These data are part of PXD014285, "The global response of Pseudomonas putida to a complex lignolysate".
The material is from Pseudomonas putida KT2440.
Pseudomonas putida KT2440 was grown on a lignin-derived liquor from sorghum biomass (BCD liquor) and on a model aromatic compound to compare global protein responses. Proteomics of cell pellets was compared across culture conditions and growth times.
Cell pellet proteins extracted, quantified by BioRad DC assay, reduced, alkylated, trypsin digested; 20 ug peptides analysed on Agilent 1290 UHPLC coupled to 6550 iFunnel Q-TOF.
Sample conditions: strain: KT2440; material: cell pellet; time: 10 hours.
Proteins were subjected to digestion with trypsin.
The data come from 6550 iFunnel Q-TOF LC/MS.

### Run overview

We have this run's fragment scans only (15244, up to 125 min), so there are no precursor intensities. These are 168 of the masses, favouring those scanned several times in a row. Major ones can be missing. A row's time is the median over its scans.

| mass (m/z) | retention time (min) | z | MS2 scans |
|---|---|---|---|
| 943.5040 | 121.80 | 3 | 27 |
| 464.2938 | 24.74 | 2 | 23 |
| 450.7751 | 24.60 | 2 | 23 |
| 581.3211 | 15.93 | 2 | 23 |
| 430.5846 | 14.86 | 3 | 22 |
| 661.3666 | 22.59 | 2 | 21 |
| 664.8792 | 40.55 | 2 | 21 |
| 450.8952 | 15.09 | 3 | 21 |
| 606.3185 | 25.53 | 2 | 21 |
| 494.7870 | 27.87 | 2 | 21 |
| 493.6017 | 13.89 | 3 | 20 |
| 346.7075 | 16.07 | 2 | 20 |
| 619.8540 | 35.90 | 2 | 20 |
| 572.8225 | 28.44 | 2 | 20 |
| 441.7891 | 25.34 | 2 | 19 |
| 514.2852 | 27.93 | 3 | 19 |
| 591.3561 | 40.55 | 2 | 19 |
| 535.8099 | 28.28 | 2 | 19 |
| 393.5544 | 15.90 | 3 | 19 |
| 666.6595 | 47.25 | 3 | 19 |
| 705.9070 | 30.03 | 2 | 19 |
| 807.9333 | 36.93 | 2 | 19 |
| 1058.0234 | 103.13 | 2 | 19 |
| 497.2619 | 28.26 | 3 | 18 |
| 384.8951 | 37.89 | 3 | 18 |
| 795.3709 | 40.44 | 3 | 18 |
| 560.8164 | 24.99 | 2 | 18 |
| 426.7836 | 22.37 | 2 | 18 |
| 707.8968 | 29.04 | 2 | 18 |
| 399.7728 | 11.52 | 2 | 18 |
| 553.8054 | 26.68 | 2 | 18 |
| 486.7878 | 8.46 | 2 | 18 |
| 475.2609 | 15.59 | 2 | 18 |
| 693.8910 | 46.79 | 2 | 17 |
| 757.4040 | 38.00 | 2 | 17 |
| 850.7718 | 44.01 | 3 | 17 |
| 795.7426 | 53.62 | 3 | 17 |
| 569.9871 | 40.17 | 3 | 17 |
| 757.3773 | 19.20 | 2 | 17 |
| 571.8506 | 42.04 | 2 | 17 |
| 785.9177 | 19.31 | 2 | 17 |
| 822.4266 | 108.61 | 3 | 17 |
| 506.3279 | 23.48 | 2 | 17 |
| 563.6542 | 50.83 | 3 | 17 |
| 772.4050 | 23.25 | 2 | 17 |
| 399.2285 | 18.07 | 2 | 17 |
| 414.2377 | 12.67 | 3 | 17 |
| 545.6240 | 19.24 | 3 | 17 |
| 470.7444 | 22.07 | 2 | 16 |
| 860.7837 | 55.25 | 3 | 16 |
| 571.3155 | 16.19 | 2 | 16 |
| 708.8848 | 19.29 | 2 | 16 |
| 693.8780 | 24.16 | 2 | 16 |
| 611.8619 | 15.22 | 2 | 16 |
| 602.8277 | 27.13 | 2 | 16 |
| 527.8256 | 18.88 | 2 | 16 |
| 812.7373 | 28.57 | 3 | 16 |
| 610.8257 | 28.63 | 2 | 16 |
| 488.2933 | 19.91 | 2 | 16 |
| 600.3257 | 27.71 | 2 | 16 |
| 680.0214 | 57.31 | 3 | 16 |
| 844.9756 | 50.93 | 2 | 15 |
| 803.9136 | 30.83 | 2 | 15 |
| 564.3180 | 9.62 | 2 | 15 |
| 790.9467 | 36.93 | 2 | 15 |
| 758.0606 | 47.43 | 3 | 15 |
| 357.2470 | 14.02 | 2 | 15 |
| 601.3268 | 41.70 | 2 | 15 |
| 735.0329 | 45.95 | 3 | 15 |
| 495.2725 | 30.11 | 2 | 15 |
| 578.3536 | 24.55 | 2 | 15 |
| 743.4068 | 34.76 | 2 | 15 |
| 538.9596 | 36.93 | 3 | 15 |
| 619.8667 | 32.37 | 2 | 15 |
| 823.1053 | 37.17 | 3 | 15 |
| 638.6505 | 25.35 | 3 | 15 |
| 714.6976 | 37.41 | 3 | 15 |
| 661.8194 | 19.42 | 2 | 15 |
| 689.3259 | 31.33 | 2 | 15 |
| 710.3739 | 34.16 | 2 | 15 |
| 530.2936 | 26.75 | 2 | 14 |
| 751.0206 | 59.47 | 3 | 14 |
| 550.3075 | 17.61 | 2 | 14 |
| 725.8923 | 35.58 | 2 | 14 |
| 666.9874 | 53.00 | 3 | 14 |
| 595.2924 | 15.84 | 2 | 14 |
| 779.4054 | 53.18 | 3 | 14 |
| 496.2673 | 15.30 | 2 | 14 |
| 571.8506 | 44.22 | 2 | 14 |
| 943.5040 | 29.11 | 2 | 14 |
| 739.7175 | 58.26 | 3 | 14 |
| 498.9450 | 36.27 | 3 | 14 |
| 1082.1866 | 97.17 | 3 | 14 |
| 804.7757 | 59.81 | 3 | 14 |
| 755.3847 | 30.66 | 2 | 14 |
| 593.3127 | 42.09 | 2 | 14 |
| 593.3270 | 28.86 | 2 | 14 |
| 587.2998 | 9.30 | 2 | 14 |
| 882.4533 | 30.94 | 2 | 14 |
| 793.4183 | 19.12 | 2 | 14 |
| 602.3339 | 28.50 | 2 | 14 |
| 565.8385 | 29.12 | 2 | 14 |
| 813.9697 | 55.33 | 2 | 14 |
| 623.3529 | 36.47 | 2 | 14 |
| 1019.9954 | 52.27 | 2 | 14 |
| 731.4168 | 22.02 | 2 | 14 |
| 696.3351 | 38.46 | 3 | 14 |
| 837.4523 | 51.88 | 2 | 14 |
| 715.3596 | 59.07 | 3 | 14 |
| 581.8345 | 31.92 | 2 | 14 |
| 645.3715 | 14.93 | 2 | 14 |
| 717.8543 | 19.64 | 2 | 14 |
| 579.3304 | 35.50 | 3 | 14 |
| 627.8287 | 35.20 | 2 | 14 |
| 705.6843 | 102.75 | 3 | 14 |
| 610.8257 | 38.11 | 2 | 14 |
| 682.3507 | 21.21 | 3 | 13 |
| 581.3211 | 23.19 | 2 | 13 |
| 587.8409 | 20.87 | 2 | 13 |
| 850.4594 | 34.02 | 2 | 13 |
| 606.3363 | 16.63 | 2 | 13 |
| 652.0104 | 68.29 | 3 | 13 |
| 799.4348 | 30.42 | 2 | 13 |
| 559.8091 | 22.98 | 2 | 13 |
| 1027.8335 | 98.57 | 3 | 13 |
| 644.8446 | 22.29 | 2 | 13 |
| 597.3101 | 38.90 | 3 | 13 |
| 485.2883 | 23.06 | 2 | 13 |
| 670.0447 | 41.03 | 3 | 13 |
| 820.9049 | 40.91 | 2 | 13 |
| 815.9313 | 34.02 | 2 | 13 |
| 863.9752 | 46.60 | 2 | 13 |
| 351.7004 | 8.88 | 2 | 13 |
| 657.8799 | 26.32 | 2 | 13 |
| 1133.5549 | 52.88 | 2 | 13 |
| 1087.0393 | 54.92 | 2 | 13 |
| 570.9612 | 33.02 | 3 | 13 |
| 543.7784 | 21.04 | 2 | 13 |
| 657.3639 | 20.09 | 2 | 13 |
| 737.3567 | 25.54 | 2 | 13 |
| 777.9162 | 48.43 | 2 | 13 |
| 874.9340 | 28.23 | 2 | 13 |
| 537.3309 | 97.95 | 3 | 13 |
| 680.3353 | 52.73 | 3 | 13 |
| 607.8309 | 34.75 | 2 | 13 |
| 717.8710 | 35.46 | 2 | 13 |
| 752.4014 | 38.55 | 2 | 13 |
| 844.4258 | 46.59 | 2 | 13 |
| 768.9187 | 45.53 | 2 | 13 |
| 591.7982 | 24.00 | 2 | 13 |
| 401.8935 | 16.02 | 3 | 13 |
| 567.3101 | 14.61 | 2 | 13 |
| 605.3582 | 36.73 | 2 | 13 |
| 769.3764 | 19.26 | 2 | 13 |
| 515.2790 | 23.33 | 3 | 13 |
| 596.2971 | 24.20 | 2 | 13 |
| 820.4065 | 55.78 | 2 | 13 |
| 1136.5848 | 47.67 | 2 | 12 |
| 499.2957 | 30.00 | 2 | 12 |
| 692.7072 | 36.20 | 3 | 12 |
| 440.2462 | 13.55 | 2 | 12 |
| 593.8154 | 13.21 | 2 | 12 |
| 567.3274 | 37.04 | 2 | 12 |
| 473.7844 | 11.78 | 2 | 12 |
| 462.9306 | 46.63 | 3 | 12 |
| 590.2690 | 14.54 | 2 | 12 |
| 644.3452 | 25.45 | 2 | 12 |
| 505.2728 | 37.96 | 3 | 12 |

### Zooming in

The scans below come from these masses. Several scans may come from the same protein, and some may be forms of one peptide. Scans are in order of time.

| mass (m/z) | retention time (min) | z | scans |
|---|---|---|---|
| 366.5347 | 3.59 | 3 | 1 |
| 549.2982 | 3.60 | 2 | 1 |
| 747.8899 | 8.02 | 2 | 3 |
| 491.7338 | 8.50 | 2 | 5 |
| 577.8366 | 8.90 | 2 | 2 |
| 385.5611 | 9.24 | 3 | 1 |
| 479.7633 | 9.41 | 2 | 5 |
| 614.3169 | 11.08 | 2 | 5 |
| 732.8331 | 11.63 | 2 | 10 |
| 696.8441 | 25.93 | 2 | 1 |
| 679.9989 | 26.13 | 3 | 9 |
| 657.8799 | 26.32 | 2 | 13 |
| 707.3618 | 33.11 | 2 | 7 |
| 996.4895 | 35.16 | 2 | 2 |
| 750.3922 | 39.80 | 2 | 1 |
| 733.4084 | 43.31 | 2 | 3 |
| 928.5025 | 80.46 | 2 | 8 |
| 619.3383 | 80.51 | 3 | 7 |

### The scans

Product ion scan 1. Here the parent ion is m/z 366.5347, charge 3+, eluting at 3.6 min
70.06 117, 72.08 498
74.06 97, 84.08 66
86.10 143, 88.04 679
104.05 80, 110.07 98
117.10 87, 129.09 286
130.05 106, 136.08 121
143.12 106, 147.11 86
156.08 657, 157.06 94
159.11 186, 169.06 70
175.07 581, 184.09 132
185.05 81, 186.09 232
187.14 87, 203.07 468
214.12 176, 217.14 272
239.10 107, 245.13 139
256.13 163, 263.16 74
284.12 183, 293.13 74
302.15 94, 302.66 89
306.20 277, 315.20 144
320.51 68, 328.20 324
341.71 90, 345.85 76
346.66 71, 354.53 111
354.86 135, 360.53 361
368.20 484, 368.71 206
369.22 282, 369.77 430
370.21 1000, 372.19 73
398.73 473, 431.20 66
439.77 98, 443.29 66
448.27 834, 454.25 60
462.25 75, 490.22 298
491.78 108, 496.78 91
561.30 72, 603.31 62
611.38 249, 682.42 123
Peptide: DSVNAPAKPAK
Estimated probability: 99%
Protein: DNA-binding protein HU-alpha (hupA, Q88C70)
Ion assignments: 448.27 (y9^2) | 88.04 (a1) | 175.07 (a2) | 72.08 (imm V) | 398.73 (y8^2) | 203.07 (b2) | 360.53 (precursor-H2O^3) | 328.20 (y10^3) | 306.20 (y6^2) | 611.38 (y6) | 186.09 (internal NA) | 284.12 (b3-H2O) | 214.12 (internal VN) | 315.20 (y3) | 682.42 (y7) | 70.06 (imm P) | 491.78 (y10^2) | 74.06 (y1^2) | 341.71 (y7^2) | 147.11 (y1) | 185.05 (b2-H2O) | 443.29 (y4) | 84.08 (imm K-NH3)

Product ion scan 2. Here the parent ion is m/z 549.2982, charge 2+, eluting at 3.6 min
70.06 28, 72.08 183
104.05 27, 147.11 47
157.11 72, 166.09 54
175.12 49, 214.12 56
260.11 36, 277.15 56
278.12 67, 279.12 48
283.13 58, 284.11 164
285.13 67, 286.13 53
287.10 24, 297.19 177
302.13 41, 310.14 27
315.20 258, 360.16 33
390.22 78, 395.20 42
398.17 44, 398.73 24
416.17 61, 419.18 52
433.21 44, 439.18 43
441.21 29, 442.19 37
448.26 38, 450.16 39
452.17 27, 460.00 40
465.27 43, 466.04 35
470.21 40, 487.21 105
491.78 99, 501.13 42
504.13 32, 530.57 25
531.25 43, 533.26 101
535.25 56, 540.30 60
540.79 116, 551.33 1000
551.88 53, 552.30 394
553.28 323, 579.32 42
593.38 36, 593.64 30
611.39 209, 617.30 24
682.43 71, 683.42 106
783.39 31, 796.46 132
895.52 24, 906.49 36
The same neutral mass as scan 1, in a different charge state and at about the same time. Shared peaks include that scan's y1, y3, y6, y7, y8^2, y9^2 and y10^2.
Peptide: DSVNAPAKPAK
Estimated probability: 99%
Protein: DNA-binding protein HU-alpha (hupA, Q88C70)
Ion assignments: 315.20 (y3) | 611.39 (y6) | 72.08 (imm V) | 297.19 (y3-H2O) | 796.46 (y8) | 540.79 (precursor-NH3^2) | 487.21 (b5) | 491.78 (y10^2) | 390.22 (y8-NH3^2) | 682.43 (y7) | 416.17 (b4) | 540.30 (precursor-H2O^2) | 147.11 (y1) | 398.17 (b4-H2O) | 302.13 (b3) | 448.26 (y9^2) | 783.39 (b8) | 70.06 (imm P) | 398.73 (y8^2) | 895.52 (y9)

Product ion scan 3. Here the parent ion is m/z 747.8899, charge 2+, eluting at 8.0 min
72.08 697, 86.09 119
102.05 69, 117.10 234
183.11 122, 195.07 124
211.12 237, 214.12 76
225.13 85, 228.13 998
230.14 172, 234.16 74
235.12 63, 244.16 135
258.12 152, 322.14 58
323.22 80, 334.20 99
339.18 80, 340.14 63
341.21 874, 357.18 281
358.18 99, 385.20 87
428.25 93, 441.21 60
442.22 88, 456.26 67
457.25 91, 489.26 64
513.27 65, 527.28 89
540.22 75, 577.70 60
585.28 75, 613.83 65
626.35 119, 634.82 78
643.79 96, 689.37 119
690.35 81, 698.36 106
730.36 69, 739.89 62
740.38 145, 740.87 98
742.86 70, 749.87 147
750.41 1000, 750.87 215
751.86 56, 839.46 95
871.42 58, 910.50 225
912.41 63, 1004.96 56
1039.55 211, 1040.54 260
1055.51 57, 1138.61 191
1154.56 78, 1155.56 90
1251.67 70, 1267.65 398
Peptide: VQEVEANVVADPPK
Estimated probability: 99%
Protein: Transcriptional regulator SutA RNAP-binding domain-containing protein (PP_5232, Q88CE9)
Ion assignments: 228.13 (b2) | 341.21 (y3) | 72.08 (imm V) | 1267.65 (y12) | 357.18 (b3) | 910.50 (y9) | 1039.55 (b10) | 1138.61 (y11) | 244.16 (y2) | 626.35 (y6) | 698.36 (y13^2) | 839.46 (y8) | 1155.56 (b11 13C) | 527.28 (y5) | 1154.56 (b11) | 214.12 (internal NV) | 585.28 (b5)

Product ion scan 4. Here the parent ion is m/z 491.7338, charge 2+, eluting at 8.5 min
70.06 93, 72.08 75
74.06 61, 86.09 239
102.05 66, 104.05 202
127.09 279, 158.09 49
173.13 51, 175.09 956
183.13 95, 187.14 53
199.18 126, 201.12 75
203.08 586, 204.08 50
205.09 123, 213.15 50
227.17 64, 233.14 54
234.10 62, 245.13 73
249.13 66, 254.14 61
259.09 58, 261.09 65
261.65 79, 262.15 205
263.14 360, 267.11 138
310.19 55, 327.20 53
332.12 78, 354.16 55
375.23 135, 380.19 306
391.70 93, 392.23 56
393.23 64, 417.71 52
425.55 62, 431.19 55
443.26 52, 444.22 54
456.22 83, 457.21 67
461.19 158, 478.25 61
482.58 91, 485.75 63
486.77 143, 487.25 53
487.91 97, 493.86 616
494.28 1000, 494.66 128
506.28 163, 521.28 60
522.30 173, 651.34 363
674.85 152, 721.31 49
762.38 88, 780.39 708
Peptide: AMEEFLSR
Estimated probability: 99%
Protein: Transcriptional regulator SutA RNAP-binding domain-containing protein (PP_5232, Q88CE9)
Ion assignments: 175.09 (a2) | 780.39 (y6) | 203.08 (b2) | 651.34 (y5) | 86.09 (imm L/I) | 262.15 (y2) | 104.05 (imm M) | 522.30 (y4) | 375.23 (y3) | 762.38 (y6-H2O) | 456.22 (y7^2) | 261.65 (y4^2) | 332.12 (b3) | 201.12 (internal LS) | 245.13 (y2-NH3) | 102.05 (imm E) | 261.09 (internal ME) | 259.09 (internal EE) | 158.09 (y1-NH3)

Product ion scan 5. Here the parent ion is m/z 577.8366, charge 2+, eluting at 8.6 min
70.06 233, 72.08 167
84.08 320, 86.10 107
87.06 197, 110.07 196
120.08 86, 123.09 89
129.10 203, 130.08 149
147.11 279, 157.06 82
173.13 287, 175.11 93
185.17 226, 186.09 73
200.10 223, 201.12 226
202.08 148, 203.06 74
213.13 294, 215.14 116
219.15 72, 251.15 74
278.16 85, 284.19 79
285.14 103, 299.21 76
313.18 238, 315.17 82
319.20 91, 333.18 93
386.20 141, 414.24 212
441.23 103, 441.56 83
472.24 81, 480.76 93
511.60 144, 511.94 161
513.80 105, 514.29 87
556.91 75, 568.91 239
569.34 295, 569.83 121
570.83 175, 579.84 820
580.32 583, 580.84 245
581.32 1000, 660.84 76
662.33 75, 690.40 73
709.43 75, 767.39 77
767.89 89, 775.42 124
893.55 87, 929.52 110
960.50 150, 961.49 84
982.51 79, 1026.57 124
Peptide: none found

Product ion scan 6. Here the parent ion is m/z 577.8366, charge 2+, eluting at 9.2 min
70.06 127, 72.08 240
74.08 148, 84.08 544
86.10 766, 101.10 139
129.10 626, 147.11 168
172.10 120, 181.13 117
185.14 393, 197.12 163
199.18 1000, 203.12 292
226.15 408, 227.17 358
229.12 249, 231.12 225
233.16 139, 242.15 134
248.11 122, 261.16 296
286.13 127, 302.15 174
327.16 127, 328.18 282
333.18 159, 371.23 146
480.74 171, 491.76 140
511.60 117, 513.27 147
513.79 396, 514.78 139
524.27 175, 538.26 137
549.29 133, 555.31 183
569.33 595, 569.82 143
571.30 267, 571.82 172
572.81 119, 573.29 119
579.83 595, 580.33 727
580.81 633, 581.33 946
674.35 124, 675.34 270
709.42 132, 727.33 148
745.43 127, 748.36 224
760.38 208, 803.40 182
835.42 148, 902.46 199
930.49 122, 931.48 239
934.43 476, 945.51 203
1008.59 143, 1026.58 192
Peptide: KPELAAVIADK
Estimated probability: 98%
Protein: DNA-binding protein HU-alpha (hupA, Q88C70)
Ion assignments: 86.10 (imm L/I) | 569.33 (precursor-NH3^2) | 84.08 (imm K-NH3) | 226.15 (b2) | 513.79 (y10^2) | 261.16 (b5-H2O^2) | 72.08 (imm V) | 1026.58 (y10) | 147.11 (y1) | 333.18 (y3) | 1008.59 (b10) | 242.15 (internal AAV) | 709.42 (b7) | 70.06 (imm P)

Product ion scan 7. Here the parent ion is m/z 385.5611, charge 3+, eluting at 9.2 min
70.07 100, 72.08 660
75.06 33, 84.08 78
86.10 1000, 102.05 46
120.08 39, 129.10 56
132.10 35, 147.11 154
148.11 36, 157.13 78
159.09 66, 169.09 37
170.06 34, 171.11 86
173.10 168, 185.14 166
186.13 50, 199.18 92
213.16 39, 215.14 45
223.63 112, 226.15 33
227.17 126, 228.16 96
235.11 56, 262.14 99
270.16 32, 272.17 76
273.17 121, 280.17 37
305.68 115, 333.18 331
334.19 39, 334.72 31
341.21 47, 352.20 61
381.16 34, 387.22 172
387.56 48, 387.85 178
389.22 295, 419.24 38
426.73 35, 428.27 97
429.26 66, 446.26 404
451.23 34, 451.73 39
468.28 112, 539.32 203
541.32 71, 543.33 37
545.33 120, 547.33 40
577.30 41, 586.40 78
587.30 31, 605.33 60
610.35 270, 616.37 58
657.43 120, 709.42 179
The same neutral mass as scan 6, in a different charge state and at about the same time. The peaks in common include that scan's b2, b7, y1 and y3.
Peptide: KPELAAVIADK
Estimated probability: 99%
Protein: DNA-binding protein HU-alpha (hupA, Q88C70)
Ion assignments: 86.10 (imm L/I) | 72.08 (imm V) | 446.26 (y4) | 333.18 (y3) | 610.35 (b6) | 539.32 (b5) | 709.42 (b7) | 147.11 (y1) | 273.17 (y5^2) | 545.33 (y5) | 305.68 (b6^2) | 223.63 (y4^2) | 468.28 (b4) | 70.07 (imm P) | 262.14 (y2) | 616.37 (y6) | 129.10 (y1-H2O) | 102.05 (imm E) | 213.16 (internal VI) | 226.15 (b2) | 270.16 (b5^2)

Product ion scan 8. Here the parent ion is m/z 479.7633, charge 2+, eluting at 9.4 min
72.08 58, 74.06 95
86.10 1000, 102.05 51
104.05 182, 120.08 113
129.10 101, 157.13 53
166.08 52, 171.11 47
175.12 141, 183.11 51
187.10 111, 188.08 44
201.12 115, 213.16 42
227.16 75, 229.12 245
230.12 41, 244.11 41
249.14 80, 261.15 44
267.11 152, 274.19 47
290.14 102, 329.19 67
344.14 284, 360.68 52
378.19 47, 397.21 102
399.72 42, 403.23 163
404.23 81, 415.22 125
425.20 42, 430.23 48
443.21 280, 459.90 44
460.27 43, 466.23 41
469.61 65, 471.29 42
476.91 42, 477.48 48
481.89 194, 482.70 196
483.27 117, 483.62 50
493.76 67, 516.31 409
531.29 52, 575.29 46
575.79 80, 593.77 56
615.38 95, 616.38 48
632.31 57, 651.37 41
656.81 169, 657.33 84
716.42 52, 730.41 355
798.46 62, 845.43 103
Peptide: LDDVILDR
Estimated probability: 90%
Protein: Elongation factor P (efp, Q88LS0)
Ion assignments: 86.10 (imm L/I) | 516.31 (y4) | 730.41 (y6) | 344.14 (b3) | 443.21 (b4) | 229.12 (b2) | 403.23 (y3) | 175.12 (y1) | 415.22 (a4) | 201.12 (a2) | 845.43 (y7) | 290.14 (y2) | 615.38 (y5) | 72.08 (imm V) | 425.20 (b4-H2O) | 651.37 (b6-H2O)

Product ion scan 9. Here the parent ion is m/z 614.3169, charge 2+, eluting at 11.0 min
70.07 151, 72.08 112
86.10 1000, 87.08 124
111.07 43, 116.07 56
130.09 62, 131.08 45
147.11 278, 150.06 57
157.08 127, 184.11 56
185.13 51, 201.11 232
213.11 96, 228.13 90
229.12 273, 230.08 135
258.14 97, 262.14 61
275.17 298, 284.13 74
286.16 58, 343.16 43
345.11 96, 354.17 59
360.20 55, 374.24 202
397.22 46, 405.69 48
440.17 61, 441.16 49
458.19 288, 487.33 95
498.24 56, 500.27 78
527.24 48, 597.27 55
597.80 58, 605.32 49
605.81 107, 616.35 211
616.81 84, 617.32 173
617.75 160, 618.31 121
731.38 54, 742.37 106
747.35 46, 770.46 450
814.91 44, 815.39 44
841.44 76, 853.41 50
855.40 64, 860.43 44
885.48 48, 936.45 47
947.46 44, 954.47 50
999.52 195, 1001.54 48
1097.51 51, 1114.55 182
Peptide: IDNDPWLVQK
Estimated probability: 99%
Protein: Elongation factor P (efp, Q88LS0)
Ion assignments: 86.10 (imm L/I) | 770.46 (y6) | 275.17 (y2) | 458.19 (b4) | 147.11 (y1) | 229.12 (b2) | 374.24 (y3) | 999.52 (y8) | 1114.55 (y9) | 70.07 (imm P) | 230.08 (internal DN) | 72.08 (imm V) | 605.81 (precursor-NH3^2) | 258.14 (y2-NH3) | 345.11 (internal DND) | 487.33 (y4) | 228.13 (internal VQ) | 500.27 (y8^2) | 130.09 (y1-NH3) | 440.17 (b4-H2O) | 605.32 (precursor-H2O^2) | 441.16 (b4-NH3) | 885.48 (y7) | 936.45 (b8-NH3) | 343.16 (b3)

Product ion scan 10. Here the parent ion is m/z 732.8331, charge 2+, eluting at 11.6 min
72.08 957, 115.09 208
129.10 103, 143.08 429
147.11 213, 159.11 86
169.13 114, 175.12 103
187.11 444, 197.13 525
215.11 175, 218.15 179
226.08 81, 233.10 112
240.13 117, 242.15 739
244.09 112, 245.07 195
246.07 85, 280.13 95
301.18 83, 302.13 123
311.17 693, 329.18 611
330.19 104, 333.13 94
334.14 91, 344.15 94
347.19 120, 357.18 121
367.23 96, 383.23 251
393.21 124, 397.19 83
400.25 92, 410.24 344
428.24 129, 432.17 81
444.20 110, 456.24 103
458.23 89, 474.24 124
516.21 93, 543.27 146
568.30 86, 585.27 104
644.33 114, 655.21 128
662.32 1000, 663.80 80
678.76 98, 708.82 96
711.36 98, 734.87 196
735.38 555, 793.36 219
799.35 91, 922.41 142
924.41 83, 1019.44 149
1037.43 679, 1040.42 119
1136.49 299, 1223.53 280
Peptide: AAVSVDEMPSMEAK
Estimated probability: 99%
Protein: Transcriptional regulator SutA RNAP-binding domain-containing protein (PP_5232, Q88CE9)
Ion assignments: 662.32 (y6) | 72.08 (imm V) | 242.15 (b3) | 311.17 (b4-H2O) | 1037.43 (y9) | 329.18 (b4) | 187.11 (internal VS) | 143.08 (b2) | 410.24 (b5-H2O) | 1136.49 (y10) | 1223.53 (y11) | 793.36 (y7) | 147.11 (y1) | 115.09 (a2) | 245.07 (internal DE) | 218.15 (y2) | 543.27 (b6) | 922.41 (y8) | 428.24 (b5) | 347.19 (y3) | 129.10 (y1-H2O) | 344.15 (internal VDE) | 159.11 (internal VS-CO) | 397.19 (y7^2)

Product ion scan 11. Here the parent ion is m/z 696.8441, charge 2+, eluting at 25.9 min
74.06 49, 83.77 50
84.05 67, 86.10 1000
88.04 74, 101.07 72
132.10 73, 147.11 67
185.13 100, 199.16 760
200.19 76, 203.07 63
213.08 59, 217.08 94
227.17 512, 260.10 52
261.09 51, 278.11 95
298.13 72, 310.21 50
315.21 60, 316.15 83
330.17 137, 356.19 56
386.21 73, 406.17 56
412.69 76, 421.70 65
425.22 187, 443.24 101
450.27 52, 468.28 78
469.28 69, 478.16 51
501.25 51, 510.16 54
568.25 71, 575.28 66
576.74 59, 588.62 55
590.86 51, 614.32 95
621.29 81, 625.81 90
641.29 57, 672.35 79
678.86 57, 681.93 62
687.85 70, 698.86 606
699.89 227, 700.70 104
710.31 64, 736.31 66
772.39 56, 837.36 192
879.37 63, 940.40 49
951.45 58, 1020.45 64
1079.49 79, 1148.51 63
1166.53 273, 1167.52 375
Peptide: LLSELTDIDMDK
Estimated probability: 99%
Protein: Sarcosine oxidase subunit alpha (soxA, Q88R09)
Ion assignments: 86.10 (imm L/I) | 227.17 (b2) | 1167.52 (y10 13C) | 1166.53 (y10) | 837.36 (y7) | 443.24 (b4) | 621.29 (y5) | 1079.49 (y9) | 88.04 (imm D) | 687.85 (precursor-H2O^2) | 147.11 (y1) | 736.31 (y6) | 1148.51 (y10-H2O) | 772.39 (b7) | 74.06 (imm T)

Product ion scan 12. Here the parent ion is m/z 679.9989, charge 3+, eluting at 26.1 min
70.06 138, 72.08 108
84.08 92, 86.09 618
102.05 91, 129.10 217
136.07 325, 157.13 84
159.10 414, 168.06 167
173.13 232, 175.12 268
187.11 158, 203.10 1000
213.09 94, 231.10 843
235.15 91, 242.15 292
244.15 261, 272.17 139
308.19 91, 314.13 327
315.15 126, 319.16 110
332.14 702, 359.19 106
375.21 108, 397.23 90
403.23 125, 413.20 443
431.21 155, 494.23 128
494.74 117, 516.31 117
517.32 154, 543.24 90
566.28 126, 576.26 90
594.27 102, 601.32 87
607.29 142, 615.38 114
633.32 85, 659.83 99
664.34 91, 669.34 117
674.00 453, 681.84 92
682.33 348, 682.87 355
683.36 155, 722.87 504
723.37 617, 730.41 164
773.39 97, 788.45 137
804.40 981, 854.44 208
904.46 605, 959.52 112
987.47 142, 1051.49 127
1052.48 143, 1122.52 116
Relative to scan 8, the neutral mass is about 1079.46 Da heavier. Recurring here: that scan's y1, y3, y4, y5 and y6.
Peptide: TETVYGADDKLDDVILDR
Estimated probability: 99%
Protein: Elongation factor P (efp, Q88LS0)
Ion assignments: 203.10 (a2) | 804.40 (y14^2) | 231.10 (b2) | 332.14 (b3) | 86.09 (imm L/I) | 723.37 (y13^2 13C) | 904.46 (y16^2) | 722.87 (y13^2) | 674.00 (precursor-H2O^3) | 413.20 (b4-H2O) | 314.13 (b3-H2O) | 136.07 (imm Y) | 175.12 (y1) | 730.41 (y6) | 431.21 (b4) | 566.28 (a5) | 403.23 (y3) | 516.31 (y4) | 615.38 (y5) | 72.08 (imm V) | 594.27 (b5) | 213.09 (b2-H2O) | 308.19 (y5^2) | 576.26 (b5-H2O) | 601.32 (y10^2)

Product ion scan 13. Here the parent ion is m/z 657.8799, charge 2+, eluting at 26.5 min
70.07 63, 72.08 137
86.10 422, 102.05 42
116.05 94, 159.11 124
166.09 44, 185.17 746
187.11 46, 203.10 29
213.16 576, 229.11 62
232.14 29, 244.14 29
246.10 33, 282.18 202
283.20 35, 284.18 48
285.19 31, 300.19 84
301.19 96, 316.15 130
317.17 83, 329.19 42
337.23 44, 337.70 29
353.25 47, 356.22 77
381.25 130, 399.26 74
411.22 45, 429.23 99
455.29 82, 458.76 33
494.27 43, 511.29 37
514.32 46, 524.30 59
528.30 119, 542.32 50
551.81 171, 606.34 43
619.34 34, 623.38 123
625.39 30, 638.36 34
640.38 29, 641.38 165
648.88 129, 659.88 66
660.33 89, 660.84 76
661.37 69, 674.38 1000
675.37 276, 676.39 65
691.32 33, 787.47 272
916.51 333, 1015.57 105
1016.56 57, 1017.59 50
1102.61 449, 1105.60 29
Peptide: LVSVELPTTISR
Estimated probability: 90%
Protein: Elongation factor P (efp, Q88LS0)
Ion assignments: 674.38 (y6) | 185.17 (a2) | 213.16 (b2) | 1102.61 (y10) | 86.10 (imm L/I) | 916.51 (y8) | 787.47 (y7) | 282.18 (b3-H2O) | 551.81 (y10^2) | 641.38 (b6) | 72.08 (imm V) | 316.15 (internal SVE) | 381.25 (b4-H2O) | 648.88 (precursor-H2O^2) | 623.38 (b6-H2O) | 528.30 (b5) | 1015.57 (y9) | 429.23 (internal SVEL) | 300.19 (b3) | 399.26 (b4) | 70.07 (imm P) | 329.19 (y6-NH3^2) | 102.05 (imm E) | 458.76 (y8^2) | 337.70 (y6^2) | 244.14 (y2-H2O)

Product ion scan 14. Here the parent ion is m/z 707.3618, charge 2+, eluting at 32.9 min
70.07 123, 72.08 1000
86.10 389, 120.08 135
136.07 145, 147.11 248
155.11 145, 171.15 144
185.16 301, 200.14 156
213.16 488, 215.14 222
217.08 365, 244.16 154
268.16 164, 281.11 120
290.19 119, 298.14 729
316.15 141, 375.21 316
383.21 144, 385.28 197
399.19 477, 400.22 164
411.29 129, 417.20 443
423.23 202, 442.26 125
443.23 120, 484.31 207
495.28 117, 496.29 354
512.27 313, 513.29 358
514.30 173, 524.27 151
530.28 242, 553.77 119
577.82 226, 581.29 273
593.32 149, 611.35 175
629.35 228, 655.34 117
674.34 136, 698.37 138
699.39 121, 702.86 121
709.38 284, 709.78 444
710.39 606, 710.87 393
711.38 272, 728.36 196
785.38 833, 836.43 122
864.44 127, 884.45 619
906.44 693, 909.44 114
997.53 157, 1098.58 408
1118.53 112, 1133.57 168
Peptide: DTVTLVGFGTFEK
Estimated probability: 99%
Protein: DNA-binding protein HU-alpha (hupA, Q88C70)
Ion assignments: 72.08 (imm V) | 785.38 (y7) | 298.14 (b3-H2O) | 884.45 (y8) | 213.16 (internal LV) | 399.19 (b4-H2O) | 417.20 (b4) | 1098.58 (y10) | 86.10 (imm L/I) | 217.08 (b2) | 512.27 (b5-H2O) | 185.16 (internal LV-CO) | 581.29 (y5) | 147.11 (y1) | 530.28 (b5) | 629.35 (b6) | 215.14 (internal TL) | 423.23 (y3) | 728.36 (y6) | 611.35 (b6-H2O) | 997.53 (y9) | 524.27 (y4) | 316.15 (b3) | 698.37 (precursor-H2O^2) | 120.08 (imm F)

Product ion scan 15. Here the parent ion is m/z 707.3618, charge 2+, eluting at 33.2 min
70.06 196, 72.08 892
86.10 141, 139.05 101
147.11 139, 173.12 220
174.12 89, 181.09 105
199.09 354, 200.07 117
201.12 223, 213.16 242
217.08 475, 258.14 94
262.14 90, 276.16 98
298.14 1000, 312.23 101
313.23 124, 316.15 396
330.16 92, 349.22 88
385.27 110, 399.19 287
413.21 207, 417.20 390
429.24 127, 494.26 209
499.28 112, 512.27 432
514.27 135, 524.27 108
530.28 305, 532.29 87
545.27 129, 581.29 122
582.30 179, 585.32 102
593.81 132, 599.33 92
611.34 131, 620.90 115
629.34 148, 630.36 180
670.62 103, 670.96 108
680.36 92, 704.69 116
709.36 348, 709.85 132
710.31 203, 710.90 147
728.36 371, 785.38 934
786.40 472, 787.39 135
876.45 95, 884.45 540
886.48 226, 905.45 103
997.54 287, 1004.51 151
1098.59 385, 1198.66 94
Same precursor as scan 14 and at about the same time. The peaks in common include that scan's y1, y4, y5, y6, y7, y8, y9 and y10.
Peptide: DTVTLVGFGTFEK
Estimated probability: 99%
Protein: DNA-binding protein HU-alpha (hupA, Q88C70)
Ion assignments: 298.14 (b3-H2O) | 785.38 (y7) | 72.08 (imm V) | 884.45 (y8) | 217.08 (b2) | 512.27 (b5-H2O) | 316.15 (b3) | 417.20 (b4) | 1098.59 (y10) | 728.36 (y6) | 530.28 (b5) | 997.54 (y9) | 399.19 (b4-H2O) | 213.16 (internal LV) | 201.12 (internal TV) | 629.34 (b6) | 86.10 (imm L/I) | 147.11 (y1) | 611.34 (b6-H2O) | 581.29 (y5) | 499.28 (y9^2) | 524.27 (y4) | 276.16 (y2) | 258.14 (y2-H2O) | 599.33 (y11^2)

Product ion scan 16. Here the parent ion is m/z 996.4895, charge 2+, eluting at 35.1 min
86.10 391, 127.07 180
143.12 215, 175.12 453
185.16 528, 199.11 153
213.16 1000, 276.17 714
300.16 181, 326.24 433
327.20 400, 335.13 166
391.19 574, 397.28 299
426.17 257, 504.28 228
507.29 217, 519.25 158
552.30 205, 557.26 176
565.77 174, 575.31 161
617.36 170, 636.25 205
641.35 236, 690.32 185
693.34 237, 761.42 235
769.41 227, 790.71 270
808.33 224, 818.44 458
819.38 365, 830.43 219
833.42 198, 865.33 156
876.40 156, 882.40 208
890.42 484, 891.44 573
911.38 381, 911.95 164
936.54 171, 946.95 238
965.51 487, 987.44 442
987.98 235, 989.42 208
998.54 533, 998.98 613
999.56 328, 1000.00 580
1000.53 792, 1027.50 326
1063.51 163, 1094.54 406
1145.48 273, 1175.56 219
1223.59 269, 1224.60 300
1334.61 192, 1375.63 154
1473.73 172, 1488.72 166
Peptide: VILADEQEEFGGSLLDTR
Estimated probability: 99%
Protein: Sarcosine oxidase subunit alpha (soxA, Q88R09)
Ion assignments: 213.16 (b2) | 276.17 (y2) | 391.19 (y3) | 185.16 (a2) | 965.51 (y9) | 890.42 (y16^2) | 818.44 (y8) | 175.12 (y1) | 326.24 (b3) | 1094.54 (y10) | 86.10 (imm L/I) | 1027.50 (b9) | 1224.60 (y11 13C) | 397.28 (b4) | 1223.59 (y11) | 946.95 (y17^2) | 641.35 (b6) | 761.42 (y7) | 987.98 (precursor-NH3^2) | 504.28 (y4) | 769.41 (b7) | 1334.61 (y12-NH3) | 617.36 (y5) | 1488.72 (b14) | 1375.63 (b13)

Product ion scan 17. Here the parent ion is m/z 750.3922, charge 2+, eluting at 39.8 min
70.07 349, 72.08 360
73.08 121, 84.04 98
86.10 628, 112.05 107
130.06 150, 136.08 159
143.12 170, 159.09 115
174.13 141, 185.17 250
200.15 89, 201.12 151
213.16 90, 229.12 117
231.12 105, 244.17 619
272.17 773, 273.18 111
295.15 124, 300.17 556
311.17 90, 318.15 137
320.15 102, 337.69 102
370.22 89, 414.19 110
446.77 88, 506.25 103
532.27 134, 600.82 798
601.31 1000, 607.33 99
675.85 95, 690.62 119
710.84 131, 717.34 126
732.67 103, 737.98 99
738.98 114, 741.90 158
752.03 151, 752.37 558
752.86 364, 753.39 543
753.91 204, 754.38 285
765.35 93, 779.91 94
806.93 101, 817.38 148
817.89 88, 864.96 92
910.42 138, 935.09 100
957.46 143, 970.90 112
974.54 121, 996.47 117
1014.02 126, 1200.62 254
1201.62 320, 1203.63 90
Peptide: WLPEGAQLVFDPK
Estimated probability: 90%
Protein: Sarcosine oxidase subunit alpha (soxA, Q88R09)
Ion assignments: 600.82 (y11^2) | 86.10 (imm L/I) | 244.17 (y2) | 300.17 (b2) | 72.08 (imm V) | 70.07 (imm P) | 1201.62 (y11 13C) | 1200.62 (y11) | 741.90 (precursor-NH3^2) | 974.54 (y9) | 159.09 (imm W) | 84.04 (imm E-H2O) | 765.35 (b7-NH3)

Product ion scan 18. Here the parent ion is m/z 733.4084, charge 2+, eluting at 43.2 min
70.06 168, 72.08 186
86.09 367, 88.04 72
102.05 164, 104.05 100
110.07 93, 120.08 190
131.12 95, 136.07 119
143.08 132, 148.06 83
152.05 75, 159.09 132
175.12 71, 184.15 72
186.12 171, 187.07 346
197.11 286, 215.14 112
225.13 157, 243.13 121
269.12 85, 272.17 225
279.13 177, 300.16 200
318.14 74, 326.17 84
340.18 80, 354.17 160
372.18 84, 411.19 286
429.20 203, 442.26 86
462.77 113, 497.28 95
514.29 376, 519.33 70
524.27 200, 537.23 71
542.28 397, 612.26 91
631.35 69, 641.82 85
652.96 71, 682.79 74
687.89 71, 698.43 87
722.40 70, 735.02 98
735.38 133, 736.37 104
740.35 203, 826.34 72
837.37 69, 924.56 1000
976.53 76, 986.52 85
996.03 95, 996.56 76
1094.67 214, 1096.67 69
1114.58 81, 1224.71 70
Peptide: ELEGLPEVTLLPR
Estimated probability: 90%
Protein: Sarcosine oxidase subunit alpha (soxA, Q88R09)
Ion assignments: 924.56 (y8) | 542.28 (b5) | 514.29 (a5) | 86.09 (imm L/I) | 411.19 (b4-H2O) | 272.17 (y2) | 1094.67 (y10) | 429.20 (b4) | 524.27 (b5-H2O) | 300.16 (internal LEG) | 70.06 (imm P) | 354.17 (b3-H2O) | 225.13 (b2-H2O) | 243.13 (b2) | 215.14 (a2) | 372.18 (b3) | 326.17 (internal PEV) | 519.33 (y9^2)

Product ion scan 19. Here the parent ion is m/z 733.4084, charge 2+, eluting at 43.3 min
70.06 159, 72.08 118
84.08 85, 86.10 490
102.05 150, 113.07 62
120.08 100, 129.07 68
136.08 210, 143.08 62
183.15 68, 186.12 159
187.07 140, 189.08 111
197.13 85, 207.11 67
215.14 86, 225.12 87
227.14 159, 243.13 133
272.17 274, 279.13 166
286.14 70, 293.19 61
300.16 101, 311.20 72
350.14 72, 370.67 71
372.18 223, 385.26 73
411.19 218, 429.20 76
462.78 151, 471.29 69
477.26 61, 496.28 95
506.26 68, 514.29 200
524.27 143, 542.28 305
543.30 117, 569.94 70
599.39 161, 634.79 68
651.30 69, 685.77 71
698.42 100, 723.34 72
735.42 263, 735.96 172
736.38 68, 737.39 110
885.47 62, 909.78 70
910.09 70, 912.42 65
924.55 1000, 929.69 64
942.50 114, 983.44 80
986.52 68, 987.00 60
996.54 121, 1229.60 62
Same precursor as scan 18 and at about the same time. Shared peaks include scan 18's b2, b3, b4, b5, y2 and y8.
Peptide: ELEGLPEVTLLPR
Estimated probability: 99%
Protein: Sarcosine oxidase subunit alpha (soxA, Q88R09)
Ion assignments: 924.55 (y8) | 86.10 (imm L/I) | 542.28 (b5) | 272.17 (y2) | 372.18 (b3) | 411.19 (b4-H2O) | 514.29 (a5) | 599.39 (y5) | 70.06 (imm P) | 462.78 (y8^2) | 102.05 (a1) | 524.27 (b5-H2O) | 187.07 (internal EG) | 243.13 (b2) | 72.08 (imm V) | 300.16 (internal LEG) | 225.12 (b2-H2O) | 215.14 (a2) | 429.20 (b4) | 385.26 (y3)

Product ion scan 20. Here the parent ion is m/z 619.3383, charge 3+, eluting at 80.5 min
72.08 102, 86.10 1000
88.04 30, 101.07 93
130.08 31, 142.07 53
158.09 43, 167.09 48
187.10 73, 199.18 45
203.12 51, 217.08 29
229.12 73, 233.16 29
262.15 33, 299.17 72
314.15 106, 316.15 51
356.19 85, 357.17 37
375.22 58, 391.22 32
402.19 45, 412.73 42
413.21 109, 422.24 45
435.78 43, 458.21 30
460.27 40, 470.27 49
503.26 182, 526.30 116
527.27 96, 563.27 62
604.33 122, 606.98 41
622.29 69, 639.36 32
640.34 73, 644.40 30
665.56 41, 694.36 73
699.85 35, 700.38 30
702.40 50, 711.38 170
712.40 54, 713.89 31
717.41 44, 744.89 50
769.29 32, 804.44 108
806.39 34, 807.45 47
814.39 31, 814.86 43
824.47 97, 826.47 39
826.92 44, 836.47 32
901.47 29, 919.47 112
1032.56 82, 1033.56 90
Peptide: ANQVLNAILDSITGALDK
Estimated probability: 99%
Protein: DNA-binding protein HU-alpha (hupA, Q88C70)
Ion assignments: 86.10 (imm L/I) | 711.38 (b7) | 604.33 (y6) | 526.30 (b5) | 919.47 (y9) | 413.21 (b4) | 804.44 (y8) | 314.15 (b3) | 72.08 (imm V) | 824.47 (b8) | 1033.56 (y10 13C) | 1032.56 (y10) | 640.34 (b6) | 229.12 (internal LD) | 694.36 (b7-NH3) | 375.22 (y3) | 316.15 (internal LDS) | 807.45 (b8-NH3) | 717.41 (y7) | 158.09 (a2) | 713.89 (y14-NH3^2) | 130.08 (y1-NH3) | 700.38 (y7-NH3) | 88.04 (imm D) | 901.47 (y9-H2O)

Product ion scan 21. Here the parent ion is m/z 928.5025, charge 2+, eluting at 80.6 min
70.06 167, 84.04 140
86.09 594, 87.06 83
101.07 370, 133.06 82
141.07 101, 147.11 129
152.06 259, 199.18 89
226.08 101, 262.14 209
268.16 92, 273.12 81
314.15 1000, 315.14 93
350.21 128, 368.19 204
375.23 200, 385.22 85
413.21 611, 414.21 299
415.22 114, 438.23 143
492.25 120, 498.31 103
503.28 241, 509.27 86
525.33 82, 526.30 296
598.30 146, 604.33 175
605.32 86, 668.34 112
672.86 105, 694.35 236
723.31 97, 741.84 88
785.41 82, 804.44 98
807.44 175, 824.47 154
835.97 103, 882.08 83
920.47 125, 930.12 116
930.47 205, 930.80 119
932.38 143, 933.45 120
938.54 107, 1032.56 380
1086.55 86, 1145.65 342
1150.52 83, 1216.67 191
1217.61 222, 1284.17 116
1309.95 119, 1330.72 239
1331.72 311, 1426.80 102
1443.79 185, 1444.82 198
The same neutral mass as scan 20, at another charge and at about the same time. Shared peaks include scan 20's b3, b4, b5, b8, y3, y6, y8 and y10.
Peptide: ANQVLNAILDSITGALDK
Estimated probability: 99%
Protein: DNA-binding protein HU-alpha (hupA, Q88C70)
Ion assignments: 314.15 (b3) | 413.21 (b4) | 86.09 (imm L/I) | 1032.56 (y10) | 101.07 (imm Q) | 1145.65 (y11) | 1331.72 (y13 13C) | 526.30 (b5) | 503.28 (y5) | 1330.72 (y13) | 694.35 (b7-NH3) | 262.14 (y2) | 375.23 (y3) | 1216.67 (y12) | 1443.79 (y14) | 807.44 (b8-NH3) | 604.33 (y6) | 824.47 (b8) | 84.04 (imm Q-NH3) | 147.11 (y1) | 835.97 (y16^2) | 1426.80 (y14-NH3) | 804.44 (y8) | 509.27 (b5-NH3) | 87.06 (imm N)

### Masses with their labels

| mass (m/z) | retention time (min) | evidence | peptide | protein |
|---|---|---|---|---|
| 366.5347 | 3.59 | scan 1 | DSVNAPAKPAK | hupA |
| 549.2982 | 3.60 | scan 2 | DSVNAPAKPAK | hupA |
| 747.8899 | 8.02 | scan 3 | VQEVEANVVADPPK | Transcriptional regulator SutA RNAP-binding domain-containing protein (Q88CE9) |
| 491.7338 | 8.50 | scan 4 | AMEEFLSR | Transcriptional regulator SutA RNAP-binding domain-containing protein (Q88CE9) |
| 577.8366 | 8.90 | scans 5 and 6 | KPELAAVIADK | hupA |
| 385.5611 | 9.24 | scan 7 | KPELAAVIADK | hupA |
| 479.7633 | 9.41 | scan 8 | LDDVILDR | efp |
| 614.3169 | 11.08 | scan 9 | IDNDPWLVQK | efp |
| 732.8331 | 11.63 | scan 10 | AAVSVDEMPSMEAK | Transcriptional regulator SutA RNAP-binding domain-containing protein (Q88CE9) |
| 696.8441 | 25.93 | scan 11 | LLSELTDIDMDK | soxA |
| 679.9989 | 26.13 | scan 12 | TETVYGADDKLDDVILDR | efp |
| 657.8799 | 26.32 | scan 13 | LVSVELPTTISR | efp |
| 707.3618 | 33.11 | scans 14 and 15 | DTVTLVGFGTFEK | hupA |
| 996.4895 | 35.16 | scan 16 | VILADEQEEFGGSLLDTR | soxA |
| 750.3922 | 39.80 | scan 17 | WLPEGAQLVFDPK | soxA |
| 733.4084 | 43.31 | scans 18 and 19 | ELEGLPEVTLLPR | soxA |
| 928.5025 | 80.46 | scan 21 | ANQVLNAILDSITGALDK | hupA |
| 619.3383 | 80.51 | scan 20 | ANQVLNAILDSITGALDK | hupA |

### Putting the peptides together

- Scans 1, 2, 6, 7, 14, 15, 20 and 21: 4 peptides of DNA-binding protein HU-alpha (hupA, Q88C70). These scans cover residues 3-13, 21-51 and 86-96 of its 99 residues.
- Scans 3, 4 and 10: 3 peptides of Transcriptional regulator SutA RNAP-binding domain-containing protein (PP_5232, Q88CE9). These scans cover residues 51-64, 74-81 and 85-98 of its 109 residues.
- Scans 8, 9, 12 and 13: 4 peptides of Elongation factor P (efp, Q88LS0). These scans cover residues 15-24, 50-67 and 122-133 of its 189 residues.
- Scans 11, 16, 17, 18 and 19: 4 peptides of Sarcosine oxidase subunit alpha (soxA, Q88R09). These scans cover residues 196-213, 231-243, 779-790 and 923-935 of its 1004 residues.